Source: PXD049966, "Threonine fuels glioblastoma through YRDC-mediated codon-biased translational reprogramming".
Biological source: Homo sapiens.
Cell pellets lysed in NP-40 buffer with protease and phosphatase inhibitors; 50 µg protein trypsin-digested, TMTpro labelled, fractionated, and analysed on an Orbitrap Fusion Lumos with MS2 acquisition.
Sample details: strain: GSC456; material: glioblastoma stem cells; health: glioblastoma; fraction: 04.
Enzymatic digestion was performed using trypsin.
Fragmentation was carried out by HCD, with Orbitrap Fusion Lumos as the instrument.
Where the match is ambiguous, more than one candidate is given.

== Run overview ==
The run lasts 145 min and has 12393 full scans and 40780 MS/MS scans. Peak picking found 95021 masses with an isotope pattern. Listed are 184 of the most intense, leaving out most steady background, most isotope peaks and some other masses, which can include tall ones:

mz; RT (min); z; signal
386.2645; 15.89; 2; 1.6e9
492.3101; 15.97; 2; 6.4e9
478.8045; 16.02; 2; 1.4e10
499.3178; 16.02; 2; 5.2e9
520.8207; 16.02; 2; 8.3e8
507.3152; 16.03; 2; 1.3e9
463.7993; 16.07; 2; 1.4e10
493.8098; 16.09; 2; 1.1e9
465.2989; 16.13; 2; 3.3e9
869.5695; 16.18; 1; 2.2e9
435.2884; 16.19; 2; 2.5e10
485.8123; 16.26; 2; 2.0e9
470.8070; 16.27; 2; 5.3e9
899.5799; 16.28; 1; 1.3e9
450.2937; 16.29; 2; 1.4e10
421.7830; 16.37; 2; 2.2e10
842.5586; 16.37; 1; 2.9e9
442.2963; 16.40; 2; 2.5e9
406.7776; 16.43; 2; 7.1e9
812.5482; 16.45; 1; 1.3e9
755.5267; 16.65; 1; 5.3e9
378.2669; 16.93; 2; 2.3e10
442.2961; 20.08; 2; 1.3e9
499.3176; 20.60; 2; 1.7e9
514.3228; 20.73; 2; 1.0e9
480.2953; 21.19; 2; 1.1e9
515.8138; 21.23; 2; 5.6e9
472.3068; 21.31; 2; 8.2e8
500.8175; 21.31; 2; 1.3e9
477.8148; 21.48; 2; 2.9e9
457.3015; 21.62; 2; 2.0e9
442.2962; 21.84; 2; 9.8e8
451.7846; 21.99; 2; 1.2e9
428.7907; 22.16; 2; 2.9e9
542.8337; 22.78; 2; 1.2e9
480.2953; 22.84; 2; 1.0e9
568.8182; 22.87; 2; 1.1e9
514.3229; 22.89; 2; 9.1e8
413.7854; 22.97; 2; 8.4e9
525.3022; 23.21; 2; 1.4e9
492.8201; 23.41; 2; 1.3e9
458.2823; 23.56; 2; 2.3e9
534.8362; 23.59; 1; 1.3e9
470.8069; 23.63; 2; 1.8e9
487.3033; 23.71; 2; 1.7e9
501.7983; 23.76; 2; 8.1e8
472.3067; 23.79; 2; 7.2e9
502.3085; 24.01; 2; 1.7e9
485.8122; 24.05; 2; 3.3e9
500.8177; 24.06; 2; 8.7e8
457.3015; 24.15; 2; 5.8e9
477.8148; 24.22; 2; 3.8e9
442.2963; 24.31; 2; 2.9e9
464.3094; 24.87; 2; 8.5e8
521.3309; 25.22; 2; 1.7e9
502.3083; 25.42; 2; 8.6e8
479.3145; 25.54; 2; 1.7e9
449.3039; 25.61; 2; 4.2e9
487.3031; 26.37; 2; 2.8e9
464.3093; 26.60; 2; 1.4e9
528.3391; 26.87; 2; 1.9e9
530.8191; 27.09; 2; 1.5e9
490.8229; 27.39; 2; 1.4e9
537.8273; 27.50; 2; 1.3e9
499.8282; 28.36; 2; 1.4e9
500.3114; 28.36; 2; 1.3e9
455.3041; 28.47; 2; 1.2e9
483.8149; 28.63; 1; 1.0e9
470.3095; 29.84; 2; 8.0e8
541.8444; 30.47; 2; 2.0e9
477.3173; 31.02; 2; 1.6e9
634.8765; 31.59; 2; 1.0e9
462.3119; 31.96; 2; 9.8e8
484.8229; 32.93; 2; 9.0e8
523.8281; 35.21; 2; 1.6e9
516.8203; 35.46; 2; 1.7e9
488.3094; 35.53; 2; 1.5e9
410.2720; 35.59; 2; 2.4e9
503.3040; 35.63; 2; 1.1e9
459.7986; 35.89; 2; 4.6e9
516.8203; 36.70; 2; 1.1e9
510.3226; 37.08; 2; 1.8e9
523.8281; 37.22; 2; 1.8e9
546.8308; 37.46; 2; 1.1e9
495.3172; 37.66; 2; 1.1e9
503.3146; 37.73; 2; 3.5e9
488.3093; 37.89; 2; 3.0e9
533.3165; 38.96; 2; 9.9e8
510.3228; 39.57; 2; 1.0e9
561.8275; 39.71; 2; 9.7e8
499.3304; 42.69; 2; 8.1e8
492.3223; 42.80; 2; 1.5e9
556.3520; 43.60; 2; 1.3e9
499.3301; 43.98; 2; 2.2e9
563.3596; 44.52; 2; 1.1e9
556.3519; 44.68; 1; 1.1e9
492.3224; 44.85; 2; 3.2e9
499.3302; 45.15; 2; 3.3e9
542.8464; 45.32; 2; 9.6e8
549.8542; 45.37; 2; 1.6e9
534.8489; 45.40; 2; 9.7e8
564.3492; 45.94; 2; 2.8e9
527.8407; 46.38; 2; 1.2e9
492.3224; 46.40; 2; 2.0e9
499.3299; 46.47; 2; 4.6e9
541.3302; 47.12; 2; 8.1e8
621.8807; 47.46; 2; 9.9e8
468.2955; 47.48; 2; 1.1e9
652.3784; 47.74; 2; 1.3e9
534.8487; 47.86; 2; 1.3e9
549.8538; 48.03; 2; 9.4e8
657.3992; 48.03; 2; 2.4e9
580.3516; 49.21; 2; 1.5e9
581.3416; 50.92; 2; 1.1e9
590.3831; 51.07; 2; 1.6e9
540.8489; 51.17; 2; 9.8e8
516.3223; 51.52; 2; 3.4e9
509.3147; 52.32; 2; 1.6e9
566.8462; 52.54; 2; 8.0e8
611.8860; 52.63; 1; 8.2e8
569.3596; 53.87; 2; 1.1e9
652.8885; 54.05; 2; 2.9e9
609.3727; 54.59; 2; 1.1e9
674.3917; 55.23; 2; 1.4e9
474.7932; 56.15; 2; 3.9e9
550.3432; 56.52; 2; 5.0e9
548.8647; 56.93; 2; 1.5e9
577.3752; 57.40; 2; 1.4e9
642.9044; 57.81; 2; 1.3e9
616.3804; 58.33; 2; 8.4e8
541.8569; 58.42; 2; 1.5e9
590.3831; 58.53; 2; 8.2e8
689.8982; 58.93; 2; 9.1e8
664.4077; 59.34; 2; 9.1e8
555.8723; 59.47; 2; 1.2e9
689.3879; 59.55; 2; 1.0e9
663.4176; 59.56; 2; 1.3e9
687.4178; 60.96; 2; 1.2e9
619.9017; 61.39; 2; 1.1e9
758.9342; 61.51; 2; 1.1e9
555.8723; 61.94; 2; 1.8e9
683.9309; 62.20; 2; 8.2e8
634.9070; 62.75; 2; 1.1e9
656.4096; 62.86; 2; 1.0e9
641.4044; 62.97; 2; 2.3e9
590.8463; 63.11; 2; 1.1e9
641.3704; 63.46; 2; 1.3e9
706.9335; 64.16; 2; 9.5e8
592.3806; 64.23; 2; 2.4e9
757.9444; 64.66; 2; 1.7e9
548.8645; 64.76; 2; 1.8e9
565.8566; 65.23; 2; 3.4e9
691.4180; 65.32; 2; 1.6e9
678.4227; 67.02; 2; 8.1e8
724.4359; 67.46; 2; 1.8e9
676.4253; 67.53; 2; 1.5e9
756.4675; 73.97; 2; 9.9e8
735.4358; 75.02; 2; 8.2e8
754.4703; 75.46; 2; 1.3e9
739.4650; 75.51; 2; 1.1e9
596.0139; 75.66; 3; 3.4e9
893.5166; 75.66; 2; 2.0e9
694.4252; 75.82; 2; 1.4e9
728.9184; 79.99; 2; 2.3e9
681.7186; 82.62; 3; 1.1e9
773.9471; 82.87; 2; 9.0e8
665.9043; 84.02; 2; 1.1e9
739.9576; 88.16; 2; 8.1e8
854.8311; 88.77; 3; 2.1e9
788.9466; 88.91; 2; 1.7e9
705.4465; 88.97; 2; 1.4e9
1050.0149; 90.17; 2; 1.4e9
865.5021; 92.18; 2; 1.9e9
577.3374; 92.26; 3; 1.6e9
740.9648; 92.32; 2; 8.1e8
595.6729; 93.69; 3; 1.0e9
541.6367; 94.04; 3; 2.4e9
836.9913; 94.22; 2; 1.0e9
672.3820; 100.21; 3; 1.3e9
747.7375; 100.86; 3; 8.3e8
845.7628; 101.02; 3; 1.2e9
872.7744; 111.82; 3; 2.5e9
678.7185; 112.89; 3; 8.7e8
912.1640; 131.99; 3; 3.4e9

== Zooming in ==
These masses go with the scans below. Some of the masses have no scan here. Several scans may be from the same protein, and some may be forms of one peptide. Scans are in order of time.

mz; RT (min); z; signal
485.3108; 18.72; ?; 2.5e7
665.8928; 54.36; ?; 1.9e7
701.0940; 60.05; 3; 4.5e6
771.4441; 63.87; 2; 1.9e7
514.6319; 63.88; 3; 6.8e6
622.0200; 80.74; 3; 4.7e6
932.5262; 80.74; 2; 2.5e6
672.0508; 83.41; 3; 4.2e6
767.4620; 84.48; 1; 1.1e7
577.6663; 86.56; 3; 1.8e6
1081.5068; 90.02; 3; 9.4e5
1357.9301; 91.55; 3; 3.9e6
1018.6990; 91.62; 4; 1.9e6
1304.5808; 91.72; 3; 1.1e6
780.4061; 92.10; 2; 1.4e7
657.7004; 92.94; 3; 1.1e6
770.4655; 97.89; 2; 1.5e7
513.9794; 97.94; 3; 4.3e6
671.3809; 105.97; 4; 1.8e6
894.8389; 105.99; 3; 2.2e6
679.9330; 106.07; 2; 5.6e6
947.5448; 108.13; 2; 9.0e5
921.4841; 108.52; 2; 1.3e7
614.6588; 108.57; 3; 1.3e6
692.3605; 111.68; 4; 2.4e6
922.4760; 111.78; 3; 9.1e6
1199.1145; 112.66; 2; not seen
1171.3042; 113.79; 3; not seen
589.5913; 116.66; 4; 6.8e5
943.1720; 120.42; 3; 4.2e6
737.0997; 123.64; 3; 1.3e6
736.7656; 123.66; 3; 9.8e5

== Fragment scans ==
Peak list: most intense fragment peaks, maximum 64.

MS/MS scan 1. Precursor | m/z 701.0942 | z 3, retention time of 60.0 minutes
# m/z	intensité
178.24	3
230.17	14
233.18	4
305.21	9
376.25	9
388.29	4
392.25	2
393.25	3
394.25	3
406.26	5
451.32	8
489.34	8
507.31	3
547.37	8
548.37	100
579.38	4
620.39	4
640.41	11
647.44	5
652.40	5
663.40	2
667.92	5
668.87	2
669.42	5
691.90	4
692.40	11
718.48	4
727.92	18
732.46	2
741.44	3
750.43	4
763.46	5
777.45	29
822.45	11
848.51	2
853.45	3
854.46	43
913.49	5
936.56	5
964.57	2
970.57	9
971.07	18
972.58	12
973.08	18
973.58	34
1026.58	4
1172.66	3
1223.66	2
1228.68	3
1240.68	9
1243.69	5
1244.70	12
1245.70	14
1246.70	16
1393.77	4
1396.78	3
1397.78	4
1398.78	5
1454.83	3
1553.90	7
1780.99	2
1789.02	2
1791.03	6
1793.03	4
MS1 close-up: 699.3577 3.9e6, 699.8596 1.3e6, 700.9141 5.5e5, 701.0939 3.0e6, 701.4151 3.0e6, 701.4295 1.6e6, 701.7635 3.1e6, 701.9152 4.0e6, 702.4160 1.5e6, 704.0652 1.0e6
Fragment matches:
- 305.21: tag ion
- 406.26: b(1)
- 451.32: y(1)
- 507.31: b(2)
- 548.37: y(2)
- 620.39: b(3)
- 640.41: y(6)^2
- 647.44: y(3)
- 692.40: b(7)^2
- 718.48: y(4)
- 727.92: b(8)^2
- 732.46: int. K(tmtpro)EAV
- 741.44: y(8)^2
- 777.45: b(9)^2
- 822.45: b(5)
- 848.51: y(10)^2
- 1454.83: b(8)
- 1553.90: b(9)
Proposed sequence: (tmtpro)-TTISDK(tmtpro)EAVPK(tmtpro) [confident, 99%]
From: Microtubule-associated protein 2 (MAP2, P11137)

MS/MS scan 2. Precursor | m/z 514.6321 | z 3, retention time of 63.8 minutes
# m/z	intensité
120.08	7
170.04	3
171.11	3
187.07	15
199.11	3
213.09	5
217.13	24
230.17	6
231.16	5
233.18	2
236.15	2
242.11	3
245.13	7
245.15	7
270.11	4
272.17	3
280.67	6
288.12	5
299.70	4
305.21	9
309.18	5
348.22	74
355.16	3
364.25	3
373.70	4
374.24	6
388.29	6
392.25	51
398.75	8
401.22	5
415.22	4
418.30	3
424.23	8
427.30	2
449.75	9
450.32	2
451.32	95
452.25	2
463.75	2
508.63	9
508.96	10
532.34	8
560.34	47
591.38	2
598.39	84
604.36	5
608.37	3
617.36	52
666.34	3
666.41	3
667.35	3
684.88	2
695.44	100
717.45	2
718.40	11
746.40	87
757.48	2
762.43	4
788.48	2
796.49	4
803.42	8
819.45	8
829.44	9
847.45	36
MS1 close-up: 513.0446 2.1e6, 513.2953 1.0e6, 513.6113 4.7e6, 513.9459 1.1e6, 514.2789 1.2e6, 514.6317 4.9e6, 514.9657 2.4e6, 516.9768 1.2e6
Fragment matches:
- 120.08: imm. F
- 171.11: int. TP-CO
- 187.07: int. GE
- 199.11: int. TP
- 217.13: int. PF-CO
- 245.13: int. PF
- 270.11: int. GET-H2O
- 288.12: int. GET
- 299.70: y(2)^2
- 305.21: tag ion
- 348.22: y(3)^2
- 355.16: int. PAGE
- 364.25: a(1)
- 392.25: b(1)
- 398.75: y(4)^2
- 451.32: y(1)
- 508.63: precursor-H2O^3
- 508.96: precursor-H2O^3 iso1
- 532.34: a(3)
- 560.34: b(3)
- 598.39: y(2)
- 617.36: b(4)
- 695.44: y(3)
- 718.40: a(5)
- 746.40: b(5)
- 796.49: y(4)
- 819.45: a(6)
- 829.44: b(6)-H2O
- 847.45: b(6)
Proposed sequence: (tmtpro)-SPAGETPFK(tmtpro) [confident, 99%]
From: Protein O-glucosyltransferase 3 (POGLUT3, Q7Z4H8)

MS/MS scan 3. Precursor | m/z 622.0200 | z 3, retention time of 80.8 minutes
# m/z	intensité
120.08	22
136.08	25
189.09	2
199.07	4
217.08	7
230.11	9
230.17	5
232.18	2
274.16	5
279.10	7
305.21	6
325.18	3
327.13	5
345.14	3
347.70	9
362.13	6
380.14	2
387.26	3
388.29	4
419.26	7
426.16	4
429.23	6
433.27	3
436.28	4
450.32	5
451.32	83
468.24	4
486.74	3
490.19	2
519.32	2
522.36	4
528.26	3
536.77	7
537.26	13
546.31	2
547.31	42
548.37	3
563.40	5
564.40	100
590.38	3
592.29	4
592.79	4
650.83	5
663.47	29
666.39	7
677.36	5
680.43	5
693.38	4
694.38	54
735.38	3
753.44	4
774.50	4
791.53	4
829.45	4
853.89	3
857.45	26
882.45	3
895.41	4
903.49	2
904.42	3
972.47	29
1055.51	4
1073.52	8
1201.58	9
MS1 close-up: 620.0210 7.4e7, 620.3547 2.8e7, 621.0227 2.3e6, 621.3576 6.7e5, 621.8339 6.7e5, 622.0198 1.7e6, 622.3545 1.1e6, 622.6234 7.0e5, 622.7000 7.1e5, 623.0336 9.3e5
Fragment matches:
- 120.08: imm. F
- 136.08: imm. Y
- 189.09: int. DT-CO
- 199.07: int. DT-H2O
- 217.08: int. DT
- 230.11: int. TQ
- 279.10: int. YD
- 305.21: tag ion
- 327.13: int. DTQ-H2O
- 345.14: int. DTQ
- 362.13: int. YDT-H2O
- 380.14: int. YDT
- 419.26: b(1)
- 426.16: int. FYD
- 451.32: y(1)
- 519.32: a(2)
- 547.31: b(2)
- 564.40: y(2)
- 663.47: y(3)
- 666.39: a(3)
- 677.36: b(3)-NH3
- 694.38: b(3)
- 774.50: y(4)-NH3
- 791.53: y(4)
- 829.45: a(4)
- 857.45: b(4)
- 972.47: b(5)
- 1055.51: b(6)-H2O
- 1073.52: b(6)
- 1201.58: b(7)
Proposed sequence: (tmtpro)-NQFYDTQVIK(tmtpro) [confident, 99%]
From: Heterogeneous nuclear ribonucleoprotein U-like protein 1 (HNRNPUL1, Q9BUJ2)

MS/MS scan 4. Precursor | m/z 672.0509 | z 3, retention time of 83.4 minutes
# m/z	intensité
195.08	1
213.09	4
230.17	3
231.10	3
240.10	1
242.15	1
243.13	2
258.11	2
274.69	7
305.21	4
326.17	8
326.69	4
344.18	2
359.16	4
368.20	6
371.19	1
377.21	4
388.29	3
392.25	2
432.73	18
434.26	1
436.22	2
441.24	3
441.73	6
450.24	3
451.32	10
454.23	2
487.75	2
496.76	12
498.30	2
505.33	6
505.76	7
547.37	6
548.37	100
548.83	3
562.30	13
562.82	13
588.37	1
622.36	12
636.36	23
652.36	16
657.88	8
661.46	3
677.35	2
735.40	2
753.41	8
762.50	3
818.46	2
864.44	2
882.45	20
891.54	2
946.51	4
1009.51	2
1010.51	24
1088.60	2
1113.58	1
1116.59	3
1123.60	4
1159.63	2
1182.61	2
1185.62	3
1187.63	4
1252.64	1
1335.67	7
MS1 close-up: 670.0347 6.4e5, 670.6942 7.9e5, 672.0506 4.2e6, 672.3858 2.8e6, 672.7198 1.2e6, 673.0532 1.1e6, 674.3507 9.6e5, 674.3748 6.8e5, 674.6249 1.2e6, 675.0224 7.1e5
Fragment matches:
- 213.09: int. TE-H2O
- 231.10: int. TE
- 240.10: int. EQ-H2O
- 242.15: int. QL
- 243.13: int. LE
- 258.11: int. EQ
- 274.69: y(2)^2
- 305.21: tag ion
- 326.17: int. LET-H2O
- 344.18: int. LET
- 359.16: int. TEQ
- 371.19: int. EQL
- 392.25: b(1)
- 451.32: y(1)
- 505.33: b(2)
- 548.37: y(2)
- 588.37: b(3)-CH4SO
- 622.36: y(8)-H2O^2
- 652.36: b(3)
- 661.46: y(3)
- 735.40: b(4)-H2O
- 753.41: b(4)
- 762.50: y(4)
- 818.46: b(5)-CH4SO
- 864.44: b(5)-H2O
- 882.45: b(5)
- 891.54: y(5)
- 946.51: b(6)-CH4SO
- 1010.51: b(6)
- 1123.60: b(7)
- 1252.64: b(8)
- 1335.67: b(9)-H2O
Proposed sequence: (tmtpro)-SIM(ox)TEQLETIPK(tmtpro) [confident, 99%]
From: Microtubule-associated protein 2 (MAP2, P11137)

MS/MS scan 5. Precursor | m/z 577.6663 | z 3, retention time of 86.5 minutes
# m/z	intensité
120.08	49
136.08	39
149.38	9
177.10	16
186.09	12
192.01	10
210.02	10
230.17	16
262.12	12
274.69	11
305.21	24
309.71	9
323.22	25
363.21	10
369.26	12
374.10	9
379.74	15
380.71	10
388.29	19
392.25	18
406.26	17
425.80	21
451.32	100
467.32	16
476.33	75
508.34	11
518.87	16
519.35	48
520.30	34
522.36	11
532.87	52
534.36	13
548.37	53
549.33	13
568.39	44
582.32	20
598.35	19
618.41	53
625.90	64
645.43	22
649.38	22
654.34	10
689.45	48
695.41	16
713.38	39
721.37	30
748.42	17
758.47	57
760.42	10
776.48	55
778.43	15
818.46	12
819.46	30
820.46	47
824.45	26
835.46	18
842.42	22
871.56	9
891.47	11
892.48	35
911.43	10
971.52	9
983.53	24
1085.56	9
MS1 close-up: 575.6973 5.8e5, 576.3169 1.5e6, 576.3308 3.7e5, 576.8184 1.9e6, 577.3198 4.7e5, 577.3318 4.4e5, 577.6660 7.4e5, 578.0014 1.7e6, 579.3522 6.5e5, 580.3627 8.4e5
Fragment matches:
- 305.21: tag ion
- 406.26: b(1)
- 451.32: y(1)
- 519.35: b(2)
- 534.36: y(2)-CH4SO
- 598.35: y(2)
- 618.41: b(3)
- 649.38: y(3)-CH4SO
- 689.45: b(4)
- 713.38: y(3)
- 758.47: b(5)-H2O
- 776.48: b(5)
- 778.43: y(4)-CH4SO
- 842.42: y(4)
- 871.56: b(6)-H2O
Proposed sequence: (tmtpro)-TLVASLEDM(ox)K(tmtpro) [confident, 99%]
From: Microtubule-associated protein 2 (MAP2, P11137)

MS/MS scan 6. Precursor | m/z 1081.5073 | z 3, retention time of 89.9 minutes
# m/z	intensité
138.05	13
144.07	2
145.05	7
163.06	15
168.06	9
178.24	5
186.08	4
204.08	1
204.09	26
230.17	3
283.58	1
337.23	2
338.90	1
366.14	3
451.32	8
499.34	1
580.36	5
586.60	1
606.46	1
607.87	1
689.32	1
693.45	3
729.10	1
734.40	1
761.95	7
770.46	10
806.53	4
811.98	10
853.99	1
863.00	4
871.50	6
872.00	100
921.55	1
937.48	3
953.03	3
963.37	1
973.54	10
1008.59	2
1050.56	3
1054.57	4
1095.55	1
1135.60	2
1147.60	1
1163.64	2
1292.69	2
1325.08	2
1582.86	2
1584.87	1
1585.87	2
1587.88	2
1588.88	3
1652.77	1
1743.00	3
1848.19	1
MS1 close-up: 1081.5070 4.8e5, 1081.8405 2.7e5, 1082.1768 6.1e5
Fragment matches:
- 138.05: HexNAc fragment
- 144.07: HexNAc fragment
- 168.06: HexNAc-2H2O
- 186.08: HexNAc-H2O
- 204.09: HexNAc
- 366.14: HexHexNAc
- 451.32: y(1)
- 580.36: y(2)
- 693.45: y(3)
- 734.40: b(4)
- 770.46: Y0^2
- 806.53: y(4)
- 872.00: Y1^2
- 921.55: y(5)
- 973.54: Y2^2
- 1008.59: y(6)
- 1054.57: Y3^2
- 1135.60: Y4^2
- 1743.00: Y1
Proposed sequence: (tmtpro)-N(HexNAc2Hex8)LSDLLEK(tmtpro) [probable, 90%]
From: Protein O-glucosyltransferase 3 (POGLUT3, Q7Z4H8) (or a close relative)

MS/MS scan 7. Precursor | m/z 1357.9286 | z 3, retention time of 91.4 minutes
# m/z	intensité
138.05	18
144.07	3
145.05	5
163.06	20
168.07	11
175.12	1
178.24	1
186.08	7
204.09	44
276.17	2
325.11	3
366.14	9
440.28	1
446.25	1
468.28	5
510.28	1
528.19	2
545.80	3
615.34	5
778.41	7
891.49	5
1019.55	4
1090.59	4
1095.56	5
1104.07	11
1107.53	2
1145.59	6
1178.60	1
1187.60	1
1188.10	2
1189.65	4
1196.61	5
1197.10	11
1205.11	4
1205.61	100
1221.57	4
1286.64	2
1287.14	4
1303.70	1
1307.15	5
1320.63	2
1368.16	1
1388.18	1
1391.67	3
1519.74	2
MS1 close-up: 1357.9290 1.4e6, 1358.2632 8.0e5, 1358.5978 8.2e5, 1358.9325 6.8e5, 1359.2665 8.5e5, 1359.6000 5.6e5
Fragment matches:
- 138.05: HexNAc fragment
- 144.07: HexNAc fragment
- 168.07: HexNAc-2H2O
- 175.12: y(1)
- 186.08: HexNAc-H2O
- 204.09: HexNAc
- 276.17: y(2)
- 366.14: HexHexNAc
- 440.28: a(1)
- 468.28: b(1)
- 528.19: Hex2HexNAc
- 615.34: b(2)
- 778.41: b(3)
- 891.49: b(4)
- 1019.55: b(5)
- 1090.59: b(6)
- 1104.07: Y0^2
- 1189.65: b(7)
- 1205.61: Y1^2
- 1303.70: b(8)
- 1307.15: Y2^2
- 1388.18: Y3^2
Proposed sequence: (tmtpro)-YFYLQAVNSEGQN(HexNAc2Hex9)LTR [probable, 90%]
From: Protein O-glucosyltransferase 3 (POGLUT3, Q7Z4H8)

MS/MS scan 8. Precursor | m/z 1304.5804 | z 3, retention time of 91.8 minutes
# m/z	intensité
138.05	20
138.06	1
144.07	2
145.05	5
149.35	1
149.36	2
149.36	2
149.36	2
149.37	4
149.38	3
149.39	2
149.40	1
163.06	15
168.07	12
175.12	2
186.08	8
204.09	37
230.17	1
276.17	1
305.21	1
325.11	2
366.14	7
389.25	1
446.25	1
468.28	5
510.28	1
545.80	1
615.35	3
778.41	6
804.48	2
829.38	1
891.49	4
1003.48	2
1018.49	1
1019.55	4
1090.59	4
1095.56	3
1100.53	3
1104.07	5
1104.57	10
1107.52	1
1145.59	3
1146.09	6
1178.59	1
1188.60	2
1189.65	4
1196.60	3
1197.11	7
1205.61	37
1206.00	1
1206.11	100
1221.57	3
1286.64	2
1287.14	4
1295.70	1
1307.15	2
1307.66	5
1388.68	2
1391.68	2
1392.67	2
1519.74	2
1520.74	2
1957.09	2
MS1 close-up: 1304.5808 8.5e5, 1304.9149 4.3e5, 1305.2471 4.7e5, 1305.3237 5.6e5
Fragment matches:
- 138.05: HexNAc fragment
- 144.07: HexNAc fragment
- 168.07: HexNAc-2H2O
- 175.12: y(1)
- 186.08: HexNAc-H2O
- 204.09: HexNAc
- 276.17: y(2)
- 305.21: tag ion
- 366.14: HexHexNAc
- 389.25: y(3)
- 468.28: b(1)
- 615.35: b(2)
- 778.41: b(3)
- 891.49: b(4)
- 1018.49: y(9)
- 1019.55: b(5)
- 1090.59: b(6)
- 1100.53: y(10)-NH3
- 1104.07: Y0^2
- 1104.57: Y0^2 iso1
- 1188.60: y(11)
- 1189.65: b(7)
- 1205.61: Y1^2
- 1206.11: Y1^2 iso1
- 1307.15: Y2^2
- 1307.66: Y2^2 iso1
Proposed sequence: (tmtpro)-YFYLQAVNSEGQN(HexNAc2Hex8)LTR via the M+2 peak [probable, 90%]
From: Protein O-glucosyltransferase 3 (POGLUT3, Q7Z4H8)

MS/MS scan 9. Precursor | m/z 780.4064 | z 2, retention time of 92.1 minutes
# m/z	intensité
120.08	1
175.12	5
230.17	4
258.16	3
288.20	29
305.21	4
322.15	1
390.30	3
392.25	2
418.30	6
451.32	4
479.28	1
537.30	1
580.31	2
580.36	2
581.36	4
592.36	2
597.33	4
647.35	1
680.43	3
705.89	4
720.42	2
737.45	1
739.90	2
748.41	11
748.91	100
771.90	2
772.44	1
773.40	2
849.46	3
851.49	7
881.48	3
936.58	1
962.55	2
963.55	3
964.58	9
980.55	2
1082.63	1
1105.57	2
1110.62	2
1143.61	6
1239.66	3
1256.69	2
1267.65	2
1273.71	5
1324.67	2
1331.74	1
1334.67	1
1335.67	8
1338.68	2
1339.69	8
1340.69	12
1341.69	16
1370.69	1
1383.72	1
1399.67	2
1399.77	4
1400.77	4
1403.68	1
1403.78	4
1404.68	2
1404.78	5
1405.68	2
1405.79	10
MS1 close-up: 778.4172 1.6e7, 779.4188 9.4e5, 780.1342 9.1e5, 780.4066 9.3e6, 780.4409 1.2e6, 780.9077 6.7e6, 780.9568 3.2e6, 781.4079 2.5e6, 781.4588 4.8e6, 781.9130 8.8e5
Fragment matches:
- 120.08: imm. F
- 175.12: y(1)
- 258.16: y(2)-CH4SO
- 305.21: tag ion
- 322.15: y(2)
- 392.25: b(1)
- 479.28: b(2)
- 592.36: b(3)
- 647.35: y(5)-CH4SO
- 720.42: b(4)
- 748.41: precursor-CH4SO^2
- 849.46: b(5)
- 962.55: b(6)
Proposed sequence: (tmtpro)-SSIQELFEM(ox)R [probable, 90%]
From: Microtubule-associated protein 2 (MAP2, P11137)
Further peaks fit a co-eluting peptide: (tmtpro)-IYVGNLPPDIR/2 at m/z 780.96, with y(2) 288.20, b(2) 581.36, y(5) 597.33, b(3) 680.43, b(4) 737.45, b(5) 851.49, y(8) 881.48, b(6) 964.58, y(9) 980.55, y(10) 1143.61, b(9) 1273.71

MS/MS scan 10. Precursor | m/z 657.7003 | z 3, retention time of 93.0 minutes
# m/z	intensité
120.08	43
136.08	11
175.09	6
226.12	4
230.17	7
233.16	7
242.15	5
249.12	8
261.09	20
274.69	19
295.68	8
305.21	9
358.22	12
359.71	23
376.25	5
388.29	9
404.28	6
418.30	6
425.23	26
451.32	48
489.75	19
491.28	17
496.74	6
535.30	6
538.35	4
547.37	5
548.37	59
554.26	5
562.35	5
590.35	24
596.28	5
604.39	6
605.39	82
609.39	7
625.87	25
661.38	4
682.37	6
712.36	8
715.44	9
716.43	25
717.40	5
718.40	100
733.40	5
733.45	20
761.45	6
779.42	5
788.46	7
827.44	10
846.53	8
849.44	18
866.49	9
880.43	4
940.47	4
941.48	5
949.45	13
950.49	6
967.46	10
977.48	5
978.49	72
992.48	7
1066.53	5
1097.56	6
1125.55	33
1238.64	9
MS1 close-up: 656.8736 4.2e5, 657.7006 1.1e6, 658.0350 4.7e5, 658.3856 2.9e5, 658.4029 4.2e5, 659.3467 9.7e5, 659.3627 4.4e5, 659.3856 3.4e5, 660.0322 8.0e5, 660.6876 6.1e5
Fragment matches:
- 120.08: imm. F
- 242.15: int. IQ
- 261.09: int. ME
- 274.69: y(2)^2
- 305.21: tag ion
- 376.25: b(1)
- 451.32: y(1)
- 491.28: b(2)
- 548.37: y(2)
- 562.35: a(3)
- 590.35: b(3)
- 605.39: y(3)
- 682.37: y(9)-H2O^2
- 715.44: y(4)-H2O
- 716.43: y(4)-NH3
- 718.40: b(4)
- 733.45: y(4)
- 846.53: y(5)
- 849.44: b(5)
- 950.49: a(6)
- 978.49: b(6)
- 1097.56: a(7)
- 1125.55: b(7)
- 1238.64: b(8)
Proposed sequence: (tmtpro)-ADVQMEFIQGPK(tmtpro) [confident, 99%]
From: Microtubule-associated protein 2 (MAP2, P11137)

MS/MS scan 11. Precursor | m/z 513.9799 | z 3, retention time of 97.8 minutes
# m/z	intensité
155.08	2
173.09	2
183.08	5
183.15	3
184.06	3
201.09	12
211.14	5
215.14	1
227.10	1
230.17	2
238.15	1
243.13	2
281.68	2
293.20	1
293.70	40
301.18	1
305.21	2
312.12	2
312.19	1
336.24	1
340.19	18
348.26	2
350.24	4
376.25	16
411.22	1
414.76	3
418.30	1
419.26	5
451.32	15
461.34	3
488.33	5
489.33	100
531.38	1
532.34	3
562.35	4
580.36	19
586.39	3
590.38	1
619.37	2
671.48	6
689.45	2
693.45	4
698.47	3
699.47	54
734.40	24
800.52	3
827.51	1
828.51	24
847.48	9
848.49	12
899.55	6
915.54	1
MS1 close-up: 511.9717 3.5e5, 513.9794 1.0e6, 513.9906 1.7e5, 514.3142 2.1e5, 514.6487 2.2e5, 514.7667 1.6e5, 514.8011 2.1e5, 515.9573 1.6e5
Fragment matches:
- 281.68: y(2)-H2O^2
- 305.21: tag ion
- 419.26: b(1)
- 451.32: y(1)
- 532.34: b(2)
- 562.35: y(2)-H2O
- 580.36: y(2)
- 619.37: b(3)
- 693.45: y(3)
- 734.40: b(4)
- 847.48: b(5)
Proposed sequence: (tmtpro)-NLSDLLEK(tmtpro) [confident, 99%]
From: Protein O-glucosyltransferase 3 (POGLUT3, Q7Z4H8) (or a close relative)

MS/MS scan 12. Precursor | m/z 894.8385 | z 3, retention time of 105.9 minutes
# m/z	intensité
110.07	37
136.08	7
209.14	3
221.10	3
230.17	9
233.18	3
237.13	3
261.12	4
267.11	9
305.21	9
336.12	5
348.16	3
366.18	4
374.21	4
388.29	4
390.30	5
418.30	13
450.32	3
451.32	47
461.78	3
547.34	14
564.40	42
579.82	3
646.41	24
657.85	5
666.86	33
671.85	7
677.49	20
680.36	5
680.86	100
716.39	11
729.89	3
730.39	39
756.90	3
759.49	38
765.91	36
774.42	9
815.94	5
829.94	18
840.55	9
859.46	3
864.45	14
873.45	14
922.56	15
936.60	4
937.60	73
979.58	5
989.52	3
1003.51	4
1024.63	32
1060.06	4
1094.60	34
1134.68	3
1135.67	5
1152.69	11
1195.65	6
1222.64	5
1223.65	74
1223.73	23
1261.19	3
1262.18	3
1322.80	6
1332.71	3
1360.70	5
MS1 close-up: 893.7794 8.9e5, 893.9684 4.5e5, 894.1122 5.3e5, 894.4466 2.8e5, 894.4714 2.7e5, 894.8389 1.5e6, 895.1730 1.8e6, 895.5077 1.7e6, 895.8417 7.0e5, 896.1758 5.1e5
Fragment matches:
- 110.07: imm. H
- 136.08: imm. Y
- 209.14: int. HV-CO
- 237.13: int. HV
- 261.12: int. PY
- 267.11: int. EH
- 305.21: tag ion
- 336.12: int. YGD
- 348.16: int. SPY
- 366.18: int. EHV
- 374.21: int. PYI
- 390.30: a(1)
- 418.30: b(1)
- 451.32: y(1)
- 547.34: b(2)
- 564.40: y(2)
- 646.41: b(3)
- 671.85: b(9)-H2O^2
- 677.49: y(3)
- 680.86: b(9)^2
- 730.39: b(10)^2
- 756.90: b(11)-H2O^2
- 759.49: b(4)
- 765.91: b(11)^2
- 829.94: b(12)^2
- 840.55: y(4)
- 864.45: b(13)-H2O^2
- 873.45: b(13)^2
- 922.56: b(5)
- 937.60: y(5)
- 979.58: b(6)
- 1003.51: b(15)^2
- 1024.63: y(6)
- 1060.06: b(16)^2
- 1094.60: b(7)
- 1134.68: y(7)-H2O
- 1135.67: y(7)-NH3
- 1152.69: y(7)
- 1195.65: a(8)
- 1223.65: b(8)
- 1223.73: y(8)
- 1322.80: y(9)
- 1332.71: a(9)
- 1360.70: b(9)
Proposed sequence: (tmtpro)-IEVLYGDEHVAQSPYILK(tmtpro) [confident, 99%]
From: Protein O-glucosyltransferase 3 (POGLUT3, Q7Z4H8)

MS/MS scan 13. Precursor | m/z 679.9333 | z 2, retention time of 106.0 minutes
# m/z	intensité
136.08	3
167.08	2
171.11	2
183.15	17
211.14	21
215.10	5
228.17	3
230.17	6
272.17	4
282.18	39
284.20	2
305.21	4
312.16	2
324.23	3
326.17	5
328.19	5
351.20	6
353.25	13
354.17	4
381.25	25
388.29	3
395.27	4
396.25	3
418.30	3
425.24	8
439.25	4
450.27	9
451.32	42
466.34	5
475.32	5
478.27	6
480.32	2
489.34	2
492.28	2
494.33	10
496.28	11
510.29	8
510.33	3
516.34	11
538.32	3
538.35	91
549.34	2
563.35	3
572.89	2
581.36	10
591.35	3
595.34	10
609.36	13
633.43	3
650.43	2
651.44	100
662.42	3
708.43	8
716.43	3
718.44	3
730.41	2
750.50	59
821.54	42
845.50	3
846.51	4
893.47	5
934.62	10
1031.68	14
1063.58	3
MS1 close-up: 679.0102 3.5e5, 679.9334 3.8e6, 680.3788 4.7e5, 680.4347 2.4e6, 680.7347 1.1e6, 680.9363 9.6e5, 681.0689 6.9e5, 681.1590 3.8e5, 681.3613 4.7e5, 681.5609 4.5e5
Fragment matches:
- 171.11: int. AV
- 183.15: int. LP-CO
- 211.14: int. LP
- 215.10: b(2)
- 282.18: int. PLA
- 284.20: int. LAV
- 305.21: tag ion
- 324.23: int. LPL
- 326.17: int. DLP
- 328.19: b(3)
- 381.25: int. PLAV
- 395.27: int. LPLA
- 425.24: b(4)
- 439.25: int. DLPL
- 451.32: y(1)
- 494.33: int. PLAVL
- 510.33: a(5)
- 516.34: y(7)^2
- 538.32: b(5)
- 538.35: y(2)
- 572.89: y(8)^2
- 581.36: a(6)
- 591.35: b(6)-H2O
- 609.36: b(6)
- 633.43: y(3)-H2O
- 651.44: y(3)
- 708.43: b(7)
- 750.50: y(4)
- 821.54: y(5)
- 934.62: y(6)
- 1031.68: y(7)
Proposed sequence: VDLPLAVLSK(tmtpro) [confident, 99%]
From: dCTP pyrophosphatase 1 (DCTPP1, Q9H773)

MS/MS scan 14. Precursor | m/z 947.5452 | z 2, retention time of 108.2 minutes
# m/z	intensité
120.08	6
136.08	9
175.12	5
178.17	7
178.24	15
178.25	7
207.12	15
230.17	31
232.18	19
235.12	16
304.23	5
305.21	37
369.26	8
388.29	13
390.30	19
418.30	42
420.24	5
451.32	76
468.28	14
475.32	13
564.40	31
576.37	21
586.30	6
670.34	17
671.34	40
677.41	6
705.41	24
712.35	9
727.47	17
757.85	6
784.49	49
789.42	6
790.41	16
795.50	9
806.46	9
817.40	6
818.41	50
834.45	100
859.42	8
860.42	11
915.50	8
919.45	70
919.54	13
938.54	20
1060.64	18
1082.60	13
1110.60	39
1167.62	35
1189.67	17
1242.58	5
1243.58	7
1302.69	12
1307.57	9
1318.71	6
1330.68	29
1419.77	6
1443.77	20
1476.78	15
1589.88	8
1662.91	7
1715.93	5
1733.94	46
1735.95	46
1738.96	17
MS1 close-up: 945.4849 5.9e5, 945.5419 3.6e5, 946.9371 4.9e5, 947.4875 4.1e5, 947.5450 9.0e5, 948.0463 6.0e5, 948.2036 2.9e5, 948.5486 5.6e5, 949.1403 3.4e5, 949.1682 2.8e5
Fragment matches:
- 136.08: imm. Y
- 305.21: tag ion
- 390.30: a(1)
- 418.30: b(1)
- 451.32: y(1)
- 475.32: b(2)
- 564.40: y(2)
- 576.37: b(3)
- 677.41: a(4)
- 705.41: b(4)
- 727.47: y(3)
- 784.49: y(4)
- 806.46: a(5)
- 834.45: b(5)
- 938.54: precursor-H2O^2
- 1060.64: y(6)
- 1082.60: a(7)
- 1110.60: b(7)
- 1167.62: b(8)
- 1189.67: y(7)
- 1302.69: a(9)
- 1318.71: y(8)
- 1330.68: b(9)
- 1419.77: y(9)
- 1443.77: b(10)
- 1476.78: y(10)
Proposed sequence: (tmtpro)-LGTEELYGYLK(tmtpro) [confident, 99%]
From: Casein kinase II subunit alpha' (CSNK2A2, P19784)

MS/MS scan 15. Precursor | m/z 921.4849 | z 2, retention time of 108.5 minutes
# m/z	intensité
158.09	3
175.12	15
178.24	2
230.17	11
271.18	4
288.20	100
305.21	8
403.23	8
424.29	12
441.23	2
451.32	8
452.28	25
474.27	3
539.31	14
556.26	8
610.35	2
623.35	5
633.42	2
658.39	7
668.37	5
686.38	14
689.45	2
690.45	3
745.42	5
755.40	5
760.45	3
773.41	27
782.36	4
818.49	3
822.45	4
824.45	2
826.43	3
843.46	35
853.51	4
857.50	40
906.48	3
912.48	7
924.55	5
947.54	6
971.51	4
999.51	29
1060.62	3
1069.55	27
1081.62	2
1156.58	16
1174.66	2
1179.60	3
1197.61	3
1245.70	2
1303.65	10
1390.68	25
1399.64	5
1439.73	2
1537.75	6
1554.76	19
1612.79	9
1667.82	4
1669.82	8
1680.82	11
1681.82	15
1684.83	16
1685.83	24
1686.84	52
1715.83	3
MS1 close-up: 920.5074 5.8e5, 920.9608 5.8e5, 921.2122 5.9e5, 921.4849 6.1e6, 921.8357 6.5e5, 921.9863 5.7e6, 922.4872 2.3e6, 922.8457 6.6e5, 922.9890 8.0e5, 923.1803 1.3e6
Fragment matches:
- 158.09: y(1)-NH3
- 175.12: y(1)
- 271.18: y(2)-NH3
- 288.20: y(2)
- 305.21: tag ion
- 403.23: y(3)
- 424.29: a(1)
- 441.23: int. EPTL
- 452.28: b(1)
- 539.31: b(2)
- 556.26: int. PTLED
- 658.39: a(3)
- 668.37: b(3)-H2O
- 686.38: b(3)
- 745.42: a(4)
- 755.40: b(4)-H2O
- 773.41: b(4)
- 826.43: y(7)-NH3
- 843.46: y(7)
- 912.48: precursor-H2O^2
- 971.51: a(6)
- 999.51: b(6)
- 1069.55: y(9)
- 1156.58: y(10)
- 1179.60: b(8)-H2O
- 1197.61: b(8)
- 1303.65: y(11)
- 1390.68: y(12)
- 1439.73: b(10)
- 1554.76: b(11)
Proposed sequence: (tmtpro)-FSFSPEPTLEDIR [confident, 99%]
From: dCTP pyrophosphatase 1 (DCTPP1, Q9H773)

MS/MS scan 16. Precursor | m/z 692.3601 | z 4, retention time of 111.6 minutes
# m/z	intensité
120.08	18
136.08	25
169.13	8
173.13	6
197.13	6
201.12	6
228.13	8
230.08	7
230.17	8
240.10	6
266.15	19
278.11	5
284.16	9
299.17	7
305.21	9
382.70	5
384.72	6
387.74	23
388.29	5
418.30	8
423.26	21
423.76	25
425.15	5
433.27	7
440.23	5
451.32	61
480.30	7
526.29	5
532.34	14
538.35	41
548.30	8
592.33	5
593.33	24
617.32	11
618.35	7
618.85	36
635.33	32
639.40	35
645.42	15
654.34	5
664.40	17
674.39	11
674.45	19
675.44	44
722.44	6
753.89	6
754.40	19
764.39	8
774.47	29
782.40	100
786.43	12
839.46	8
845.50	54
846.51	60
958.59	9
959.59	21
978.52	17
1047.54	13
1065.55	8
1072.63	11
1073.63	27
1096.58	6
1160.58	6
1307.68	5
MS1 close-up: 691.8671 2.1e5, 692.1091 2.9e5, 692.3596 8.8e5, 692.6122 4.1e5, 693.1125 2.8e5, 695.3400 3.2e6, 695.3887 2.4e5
Fragment matches:
- 120.08: imm. F
- 266.15: int. PVS-H2O
- 284.16: int. PVS
- 299.17: int. QAV
- 305.21: tag ion
- 384.72: y(4)-H2O^2
- 433.27: b(1)
- 451.32: y(1)
- 526.29: int. PVSLE
- 538.35: y(2)
- 548.30: b(2)
- 617.32: b(3)-H2O
- 635.33: b(3)
- 639.40: y(3)
- 654.34: int. PVSLEQ
- 722.44: y(4)-CH4SO
- 754.40: a(4)
- 764.39: b(4)-H2O
- 782.40: b(4)
- 786.43: y(4)
- 839.46: y(5)-H2O
- 978.52: b(6)
- 1047.54: b(7)-H2O
- 1065.55: b(7)
- 1096.58: y(8)-CH4SO
- 1160.58: y(8)
- 1307.68: b(9)
Proposed sequence: (tmtpro)-QDSFPVSLEQAVTDSAM(ox)TSK(tmtpro) via the M+1 peak [confident, 99%]
From: Microtubule-associated protein 2 (MAP2, P11137)

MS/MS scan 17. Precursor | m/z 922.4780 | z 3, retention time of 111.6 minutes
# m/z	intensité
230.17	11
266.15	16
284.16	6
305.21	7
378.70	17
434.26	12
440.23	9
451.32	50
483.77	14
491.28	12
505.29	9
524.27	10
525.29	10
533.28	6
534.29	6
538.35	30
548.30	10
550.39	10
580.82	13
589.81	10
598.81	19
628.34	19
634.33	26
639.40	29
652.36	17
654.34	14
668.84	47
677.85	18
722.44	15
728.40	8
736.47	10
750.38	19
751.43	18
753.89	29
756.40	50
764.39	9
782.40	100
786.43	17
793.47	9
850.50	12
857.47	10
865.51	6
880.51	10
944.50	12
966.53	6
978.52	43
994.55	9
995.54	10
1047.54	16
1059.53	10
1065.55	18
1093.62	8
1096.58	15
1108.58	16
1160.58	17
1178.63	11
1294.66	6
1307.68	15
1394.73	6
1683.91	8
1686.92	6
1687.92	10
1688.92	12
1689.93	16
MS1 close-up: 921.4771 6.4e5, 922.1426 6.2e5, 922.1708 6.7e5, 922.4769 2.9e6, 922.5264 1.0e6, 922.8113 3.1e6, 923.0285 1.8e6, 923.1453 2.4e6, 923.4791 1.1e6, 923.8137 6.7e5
Fragment matches:
- 266.15: int. PVS-H2O
- 284.16: int. PVS
- 305.21: tag ion
- 451.32: y(1)
- 538.35: y(2)
- 548.30: b(2)
- 639.40: y(3)
- 654.34: int. PVSLEQ
- 722.44: y(4)-CH4SO
- 764.39: b(4)-H2O
- 782.40: b(4)
- 786.43: y(4)
- 793.47: y(5)-CH4SO
- 857.47: y(5)
- 880.51: y(6)-CH4SO
- 944.50: y(6)
- 978.52: b(6)
- 995.54: y(7)-CH4SO
- 1047.54: b(7)-H2O
- 1059.53: y(7)
- 1065.55: b(7)
- 1096.58: y(8)-CH4SO
- 1160.58: y(8)
- 1178.63: b(8)
- 1307.68: b(9)
Proposed sequence: (tmtpro)-QDSFPVSLEQAVTDSAM(ox)TSK(tmtpro) [confident, 99%]
From: Microtubule-associated protein 2 (MAP2, P11137)

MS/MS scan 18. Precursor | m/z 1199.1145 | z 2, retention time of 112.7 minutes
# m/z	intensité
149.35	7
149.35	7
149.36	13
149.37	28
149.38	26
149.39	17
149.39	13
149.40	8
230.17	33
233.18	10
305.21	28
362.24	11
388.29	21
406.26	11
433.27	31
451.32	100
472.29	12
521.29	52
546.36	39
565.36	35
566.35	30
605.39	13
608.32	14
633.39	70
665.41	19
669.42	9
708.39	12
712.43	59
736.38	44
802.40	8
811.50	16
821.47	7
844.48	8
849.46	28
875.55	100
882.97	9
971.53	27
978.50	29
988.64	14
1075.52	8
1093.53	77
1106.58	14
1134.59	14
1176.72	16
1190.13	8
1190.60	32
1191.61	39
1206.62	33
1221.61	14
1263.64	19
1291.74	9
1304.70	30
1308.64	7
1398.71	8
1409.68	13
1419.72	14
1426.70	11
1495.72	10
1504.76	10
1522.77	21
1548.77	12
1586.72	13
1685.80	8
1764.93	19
Fragment matches:
- 305.21: tag ion
- 406.26: b(1)
- 451.32: y(1)
- 521.29: b(2)
- 565.36: y(2)
- 608.32: b(3)
- 708.39: a(4)
- 712.43: y(3)
- 736.38: b(4)
- 811.50: y(4)
- 821.47: a(5)
- 849.46: b(5)
- 971.53: y(5)
- 978.50: b(6)
- 1075.52: b(7)-H2O
- 1093.53: b(7)
- 1134.59: y(6)
- 1190.60: precursor-NH3^2
- 1191.61: y(7)
- 1206.62: b(8)
- 1263.64: b(9)
- 1304.70: y(8)
- 1398.71: a(10)
- 1409.68: b(10)-NH3
- 1419.72: y(9)
- 1426.70: b(10)
- 1548.77: y(10)
- 1586.72: b(11)
- 1685.80: b(12)
Proposed sequence: (tmtpro)-TDSQLEDLGYC(cam)VFNK(tmtpro) [confident, 99%]
From: Microtubule-associated protein 2 (MAP2, P11137)

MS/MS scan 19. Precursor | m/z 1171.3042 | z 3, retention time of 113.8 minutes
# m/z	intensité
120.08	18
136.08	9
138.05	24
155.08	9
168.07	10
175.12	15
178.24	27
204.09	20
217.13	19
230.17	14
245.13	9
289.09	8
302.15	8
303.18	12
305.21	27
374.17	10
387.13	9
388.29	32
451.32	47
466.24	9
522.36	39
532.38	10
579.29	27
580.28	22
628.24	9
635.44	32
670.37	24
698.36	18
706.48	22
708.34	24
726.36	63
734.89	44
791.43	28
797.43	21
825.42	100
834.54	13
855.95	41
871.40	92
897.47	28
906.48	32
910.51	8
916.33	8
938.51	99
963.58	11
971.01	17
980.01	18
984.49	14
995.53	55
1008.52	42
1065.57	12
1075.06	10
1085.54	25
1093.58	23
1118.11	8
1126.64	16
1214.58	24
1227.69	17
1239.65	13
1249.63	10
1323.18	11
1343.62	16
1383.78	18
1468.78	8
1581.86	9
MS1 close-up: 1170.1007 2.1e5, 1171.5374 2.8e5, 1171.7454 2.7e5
Fragment matches:
- 120.08: imm. F
- 136.08: imm. Y
- 305.21: tag ion
- 451.32: y(1)
- 522.36: y(2)
- 635.44: y(3)
- 670.37: b(7)^2
- 706.48: y(4)
- 734.89: b(8)^2
- 791.43: b(9)^2
- 834.54: y(5)
- 855.95: b(10)^2
- 897.47: b(11)-H2O^2
- 906.48: b(11)^2
- 963.58: y(6)
- 971.01: b(12)-H2O^2
- 980.01: b(12)^2
- 1008.52: b(13)^2
- 1093.58: b(15)^2
- 1126.64: y(7)
- 1227.69: y(8)
- 1383.78: y(10)
- 1468.78: b(8)
- 1581.86: b(9)
Proposed sequence: (tmtpro)-K(tmtpro)TEEAGDEIETFGLGVTYEQALAK(tmtpro) [confident, 99%]
From: Microtubule-associated protein 2 (MAP2, P11137)

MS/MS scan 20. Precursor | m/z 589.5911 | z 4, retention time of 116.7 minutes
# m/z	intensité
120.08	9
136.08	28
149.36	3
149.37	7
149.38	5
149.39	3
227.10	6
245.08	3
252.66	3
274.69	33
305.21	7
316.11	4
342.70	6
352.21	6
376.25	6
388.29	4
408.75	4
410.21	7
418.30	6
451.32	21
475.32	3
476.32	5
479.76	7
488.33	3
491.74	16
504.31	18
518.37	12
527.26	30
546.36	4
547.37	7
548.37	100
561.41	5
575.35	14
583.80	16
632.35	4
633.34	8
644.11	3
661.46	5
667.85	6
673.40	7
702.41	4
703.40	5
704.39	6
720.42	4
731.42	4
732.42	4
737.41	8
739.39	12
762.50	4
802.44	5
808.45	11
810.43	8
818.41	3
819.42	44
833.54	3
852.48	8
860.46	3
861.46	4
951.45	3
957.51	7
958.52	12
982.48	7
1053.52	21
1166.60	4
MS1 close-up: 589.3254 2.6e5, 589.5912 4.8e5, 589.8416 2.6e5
Fragment matches:
- 136.08: imm. Y
- 245.08: int. ED
- 274.69: y(2)^2
- 305.21: tag ion
- 316.11: int. AED
- 376.25: b(1)
- 451.32: y(1)
- 504.31: b(2)
- 548.37: y(2)
- 575.35: b(3)
- 661.46: y(3)
- 704.39: b(4)
- 762.50: y(4)
- 819.42: b(5)
- 833.54: y(5)
- 982.48: b(6)
- 1053.52: b(7)
- 1166.60: b(8)
Proposed sequence: (tmtpro)-AQAEDYALVSAVATLPK(tmtpro) [confident, 99%]
From: Methionine--tRNA ligase, mitochondrial (MARS2, Q96GW9)

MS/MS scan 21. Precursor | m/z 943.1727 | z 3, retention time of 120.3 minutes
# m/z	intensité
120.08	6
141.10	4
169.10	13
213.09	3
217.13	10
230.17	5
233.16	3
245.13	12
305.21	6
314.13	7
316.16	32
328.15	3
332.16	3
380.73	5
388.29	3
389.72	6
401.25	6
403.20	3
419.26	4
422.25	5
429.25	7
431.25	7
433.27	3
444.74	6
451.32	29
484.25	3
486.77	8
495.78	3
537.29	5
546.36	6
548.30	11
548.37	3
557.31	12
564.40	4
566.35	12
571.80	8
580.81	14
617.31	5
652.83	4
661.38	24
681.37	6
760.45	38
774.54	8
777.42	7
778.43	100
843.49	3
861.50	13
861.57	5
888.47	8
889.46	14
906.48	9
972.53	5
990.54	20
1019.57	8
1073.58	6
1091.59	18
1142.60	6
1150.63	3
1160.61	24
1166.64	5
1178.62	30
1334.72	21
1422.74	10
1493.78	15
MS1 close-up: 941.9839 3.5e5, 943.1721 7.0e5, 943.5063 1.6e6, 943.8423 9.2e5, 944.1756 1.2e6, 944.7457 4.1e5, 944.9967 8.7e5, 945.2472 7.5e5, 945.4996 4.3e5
Fragment matches:
- 120.08: imm. F
- 141.10: int. AP-CO
- 169.10: int. AP
- 213.09: int. PD
- 217.13: int. PF-CO
- 245.13: int. PF
- 305.21: tag ion
- 316.16: int. PFA
- 332.16: int. SPF
- 389.72: y(4)^2
- 403.20: int. SPFA
- 419.26: b(1)
- 429.25: int. PAFL
- 444.74: y(5)-H2O^2
- 451.32: y(1)
- 484.25: int. PFAPA
- 548.30: b(2)
- 557.31: int. PAFLQ
- 566.35: y(2)
- 661.38: b(3)
- 681.37: y(3)
- 760.45: b(4)
- 778.43: y(4)
- 843.49: b(5)-H2O
- 861.50: b(5)
- 888.47: y(5)-H2O
- 889.46: y(5)-NH3
- 906.48: y(5)
- 972.53: b(6)-H2O
- 990.54: b(6)
- 1019.57: y(6)
- 1073.58: b(7)-H2O
- 1091.59: b(7)
- 1150.63: a(8)
- 1160.61: b(8)-H2O
- 1166.64: y(7)
- 1178.62: b(8)
- 1334.72: y(9)
- 1422.74: b(10)
- 1493.78: b(11)
Proposed sequence: (tmtpro)-NEIVTETSPFAPAFLQPDDK(tmtpro) [confident, 99%]
From: Microtubule-associated protein 2 (MAP2, P11137)

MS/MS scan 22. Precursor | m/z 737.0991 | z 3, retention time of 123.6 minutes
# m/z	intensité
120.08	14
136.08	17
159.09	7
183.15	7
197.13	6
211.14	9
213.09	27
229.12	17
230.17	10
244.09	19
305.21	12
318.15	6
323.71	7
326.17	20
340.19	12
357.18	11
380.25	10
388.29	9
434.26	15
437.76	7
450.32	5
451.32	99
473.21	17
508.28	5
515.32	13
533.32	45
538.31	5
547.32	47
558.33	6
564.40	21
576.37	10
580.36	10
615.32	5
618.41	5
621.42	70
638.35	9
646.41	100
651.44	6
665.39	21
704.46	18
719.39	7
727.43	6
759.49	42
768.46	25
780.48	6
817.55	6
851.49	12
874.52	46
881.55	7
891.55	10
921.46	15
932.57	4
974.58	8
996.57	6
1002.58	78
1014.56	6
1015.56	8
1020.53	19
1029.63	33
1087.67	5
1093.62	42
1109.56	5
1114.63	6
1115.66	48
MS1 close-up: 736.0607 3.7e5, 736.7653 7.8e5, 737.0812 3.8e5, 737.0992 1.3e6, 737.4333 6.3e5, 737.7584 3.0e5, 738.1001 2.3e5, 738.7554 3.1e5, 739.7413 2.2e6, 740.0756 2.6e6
Fragment matches:
- 183.15: int. LP-CO
- 211.14: int. LP
- 213.09: int. PD
- 229.12: int. ID
- 244.09: int. DQ
- 305.21: tag ion
- 318.15: int. LM(ox)G
- 326.17: int. LPD
- 357.18: int. IDQ
- 434.26: b(1)
- 451.32: y(1)
- 473.21: int. PDLM(ox)
- 515.32: b(2)-H2O
- 533.32: b(2)
- 538.31: y(7)-H2O^2
- 547.32: y(7)^2
- 564.40: y(2)
- 618.41: a(3)
- 621.42: y(3)
- 646.41: b(3)
- 704.46: y(4)-CH4SO
- 759.49: b(4)
- 768.46: y(4)
- 817.55: y(5)-CH4SO
- 874.52: b(5)
- 881.55: y(5)
- 932.57: y(6)-CH4SO
- 974.58: a(6)
- 996.57: y(6)
- 1002.58: b(6)
- 1029.63: y(7)-CH4SO
- 1087.67: a(7)
- 1093.62: y(7)
- 1115.66: b(7)
Proposed sequence: (tmtpro)-EVIIDQLPDLM(ox)GLK(tmtpro) via the M+1 peak [confident, 99%]
From: Low-density lipoprotein receptor-related protein 6 (LRP6, O75581)

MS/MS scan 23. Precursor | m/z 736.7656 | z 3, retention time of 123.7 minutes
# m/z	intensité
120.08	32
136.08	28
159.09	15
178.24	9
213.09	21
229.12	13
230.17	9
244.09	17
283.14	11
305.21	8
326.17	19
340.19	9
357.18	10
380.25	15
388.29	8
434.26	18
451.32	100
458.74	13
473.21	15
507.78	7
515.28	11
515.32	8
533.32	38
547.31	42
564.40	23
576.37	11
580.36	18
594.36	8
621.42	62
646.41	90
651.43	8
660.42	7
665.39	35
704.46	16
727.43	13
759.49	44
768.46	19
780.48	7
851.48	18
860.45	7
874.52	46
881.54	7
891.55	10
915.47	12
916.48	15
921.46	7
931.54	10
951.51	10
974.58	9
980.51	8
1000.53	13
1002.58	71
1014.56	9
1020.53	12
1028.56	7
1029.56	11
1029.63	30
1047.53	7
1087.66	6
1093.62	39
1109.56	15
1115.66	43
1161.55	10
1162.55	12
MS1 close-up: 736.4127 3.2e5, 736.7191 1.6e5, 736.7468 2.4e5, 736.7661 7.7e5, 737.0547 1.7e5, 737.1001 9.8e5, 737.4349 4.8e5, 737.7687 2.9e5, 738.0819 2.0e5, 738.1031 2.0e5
Fragment matches:
- 213.09: int. PD
- 229.12: int. ID
- 244.09: int. DQ
- 305.21: tag ion
- 326.17: int. LPD
- 357.18: int. IDQ
- 434.26: b(1)
- 451.32: y(1)
- 473.21: int. PDLM(ox)
- 515.32: b(2)-H2O
- 533.32: b(2)
- 547.31: y(7)^2
- 564.40: y(2)
- 621.42: y(3)
- 646.41: b(3)
- 704.46: y(4)-CH4SO
- 759.49: b(4)
- 768.46: y(4)
- 874.52: b(5)
- 881.54: y(5)
- 974.58: a(6)
- 1002.58: b(6)
- 1029.63: y(7)-CH4SO
- 1087.66: a(7)
- 1093.62: y(7)
- 1115.66: b(7)
Proposed sequence: (tmtpro)-EVIIDQLPDLM(ox)GLK(tmtpro) [confident, 99%]
From: Low-density lipoprotein receptor-related protein 6 (LRP6, O75581)

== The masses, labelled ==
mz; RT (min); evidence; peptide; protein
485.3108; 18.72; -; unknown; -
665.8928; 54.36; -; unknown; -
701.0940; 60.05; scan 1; (tmtpro)-TTISDK(tmtpro)EAVPK(tmtpro); MAP2
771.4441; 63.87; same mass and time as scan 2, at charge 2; (tmtpro)-SPAGETPFK(tmtpro); POGLUT3
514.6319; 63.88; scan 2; (tmtpro)-SPAGETPFK(tmtpro); POGLUT3
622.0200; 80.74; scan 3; (tmtpro)-NQFYDTQVIK(tmtpro); HNRNPUL1
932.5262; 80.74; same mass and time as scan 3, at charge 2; (tmtpro)-NQFYDTQVIK(tmtpro); HNRNPUL1
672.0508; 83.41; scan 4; (tmtpro)-SIM(ox)TEQLETIPK(tmtpro); MAP2
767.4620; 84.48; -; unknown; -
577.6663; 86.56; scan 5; (tmtpro)-TLVASLEDM(ox)K(tmtpro); MAP2
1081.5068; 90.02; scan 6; (tmtpro)-N(HexNAc2Hex8)LSDLLEK(tmtpro); POGLUT3 (or a close relative)
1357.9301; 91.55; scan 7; (tmtpro)-YFYLQAVNSEGQN(HexNAc2Hex9)LTR; POGLUT3
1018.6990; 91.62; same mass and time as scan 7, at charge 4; (tmtpro)-YFYLQAVNSEGQN(HexNAc2Hex9)LTR; POGLUT3
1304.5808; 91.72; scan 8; (tmtpro)-YFYLQAVNSEGQN(HexNAc2Hex8)LTR via the M+2 peak; POGLUT3
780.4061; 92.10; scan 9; (tmtpro)-SSIQELFEM(ox)R; MAP2
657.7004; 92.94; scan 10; (tmtpro)-ADVQMEFIQGPK(tmtpro); MAP2
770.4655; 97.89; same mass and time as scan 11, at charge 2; (tmtpro)-NLSDLLEK(tmtpro); POGLUT3 (or a close relative)
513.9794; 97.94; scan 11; (tmtpro)-NLSDLLEK(tmtpro); POGLUT3 (or a close relative)
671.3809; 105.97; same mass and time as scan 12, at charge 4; (tmtpro)-IEVLYGDEHVAQSPYILK(tmtpro); POGLUT3
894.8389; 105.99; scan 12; (tmtpro)-IEVLYGDEHVAQSPYILK(tmtpro); POGLUT3
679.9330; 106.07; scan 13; VDLPLAVLSK(tmtpro); DCTPP1
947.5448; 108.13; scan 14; (tmtpro)-LGTEELYGYLK(tmtpro); CSNK2A2
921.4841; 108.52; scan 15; (tmtpro)-FSFSPEPTLEDIR; DCTPP1
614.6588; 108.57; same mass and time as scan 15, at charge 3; (tmtpro)-FSFSPEPTLEDIR; DCTPP1
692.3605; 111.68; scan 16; (tmtpro)-QDSFPVSLEQAVTDSAM(ox)TSK(tmtpro) via the M+1 peak; MAP2
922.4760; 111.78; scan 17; (tmtpro)-QDSFPVSLEQAVTDSAM(ox)TSK(tmtpro); MAP2
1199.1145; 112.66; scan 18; (tmtpro)-TDSQLEDLGYC(cam)VFNK(tmtpro); MAP2
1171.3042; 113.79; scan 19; (tmtpro)-K(tmtpro)TEEAGDEIETFGLGVTYEQALAK(tmtpro); MAP2
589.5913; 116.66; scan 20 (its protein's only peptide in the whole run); (tmtpro)-AQAEDYALVSAVATLPK(tmtpro); MARS2 (rests on one peptide)
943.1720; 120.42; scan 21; (tmtpro)-NEIVTETSPFAPAFLQPDDK(tmtpro); MAP2
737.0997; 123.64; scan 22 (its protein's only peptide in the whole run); (tmtpro)-EVIIDQLPDLM(ox)GLK(tmtpro) via the M+1 peak; LRP6 (rests on one peptide)
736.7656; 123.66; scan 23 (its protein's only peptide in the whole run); (tmtpro)-EVIIDQLPDLM(ox)GLK(tmtpro); LRP6 (rests on one peptide)

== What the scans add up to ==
- Scans 1, 4, 5, 9, 10, 16, 17, 18, 19 and 21: 9 peptides of Microtubule-associated protein 2 (MAP2, P11137). These scans cover residues 229-238, 331-350, 448-458, 496-515, 531-540, 860-874, 979-1002, 1190-1201 and 1398-1409 of its 1827 residues.
- Scans 2, 6, 7, 8, 11 and 12: 4 peptides of Protein O-glucosyltransferase 3 (POGLUT3, Q7Z4H8). These scans cover residues 49-73, 116-133 and 419-426 of its 507 residues. 1 of the peptides could also come from a close relative.
- Scans 13 and 15: 2 peptides of dCTP pyrophosphatase 1 (DCTPP1, Q9H773). These scans cover residues 23-35 and 112-121 of its 170 residues.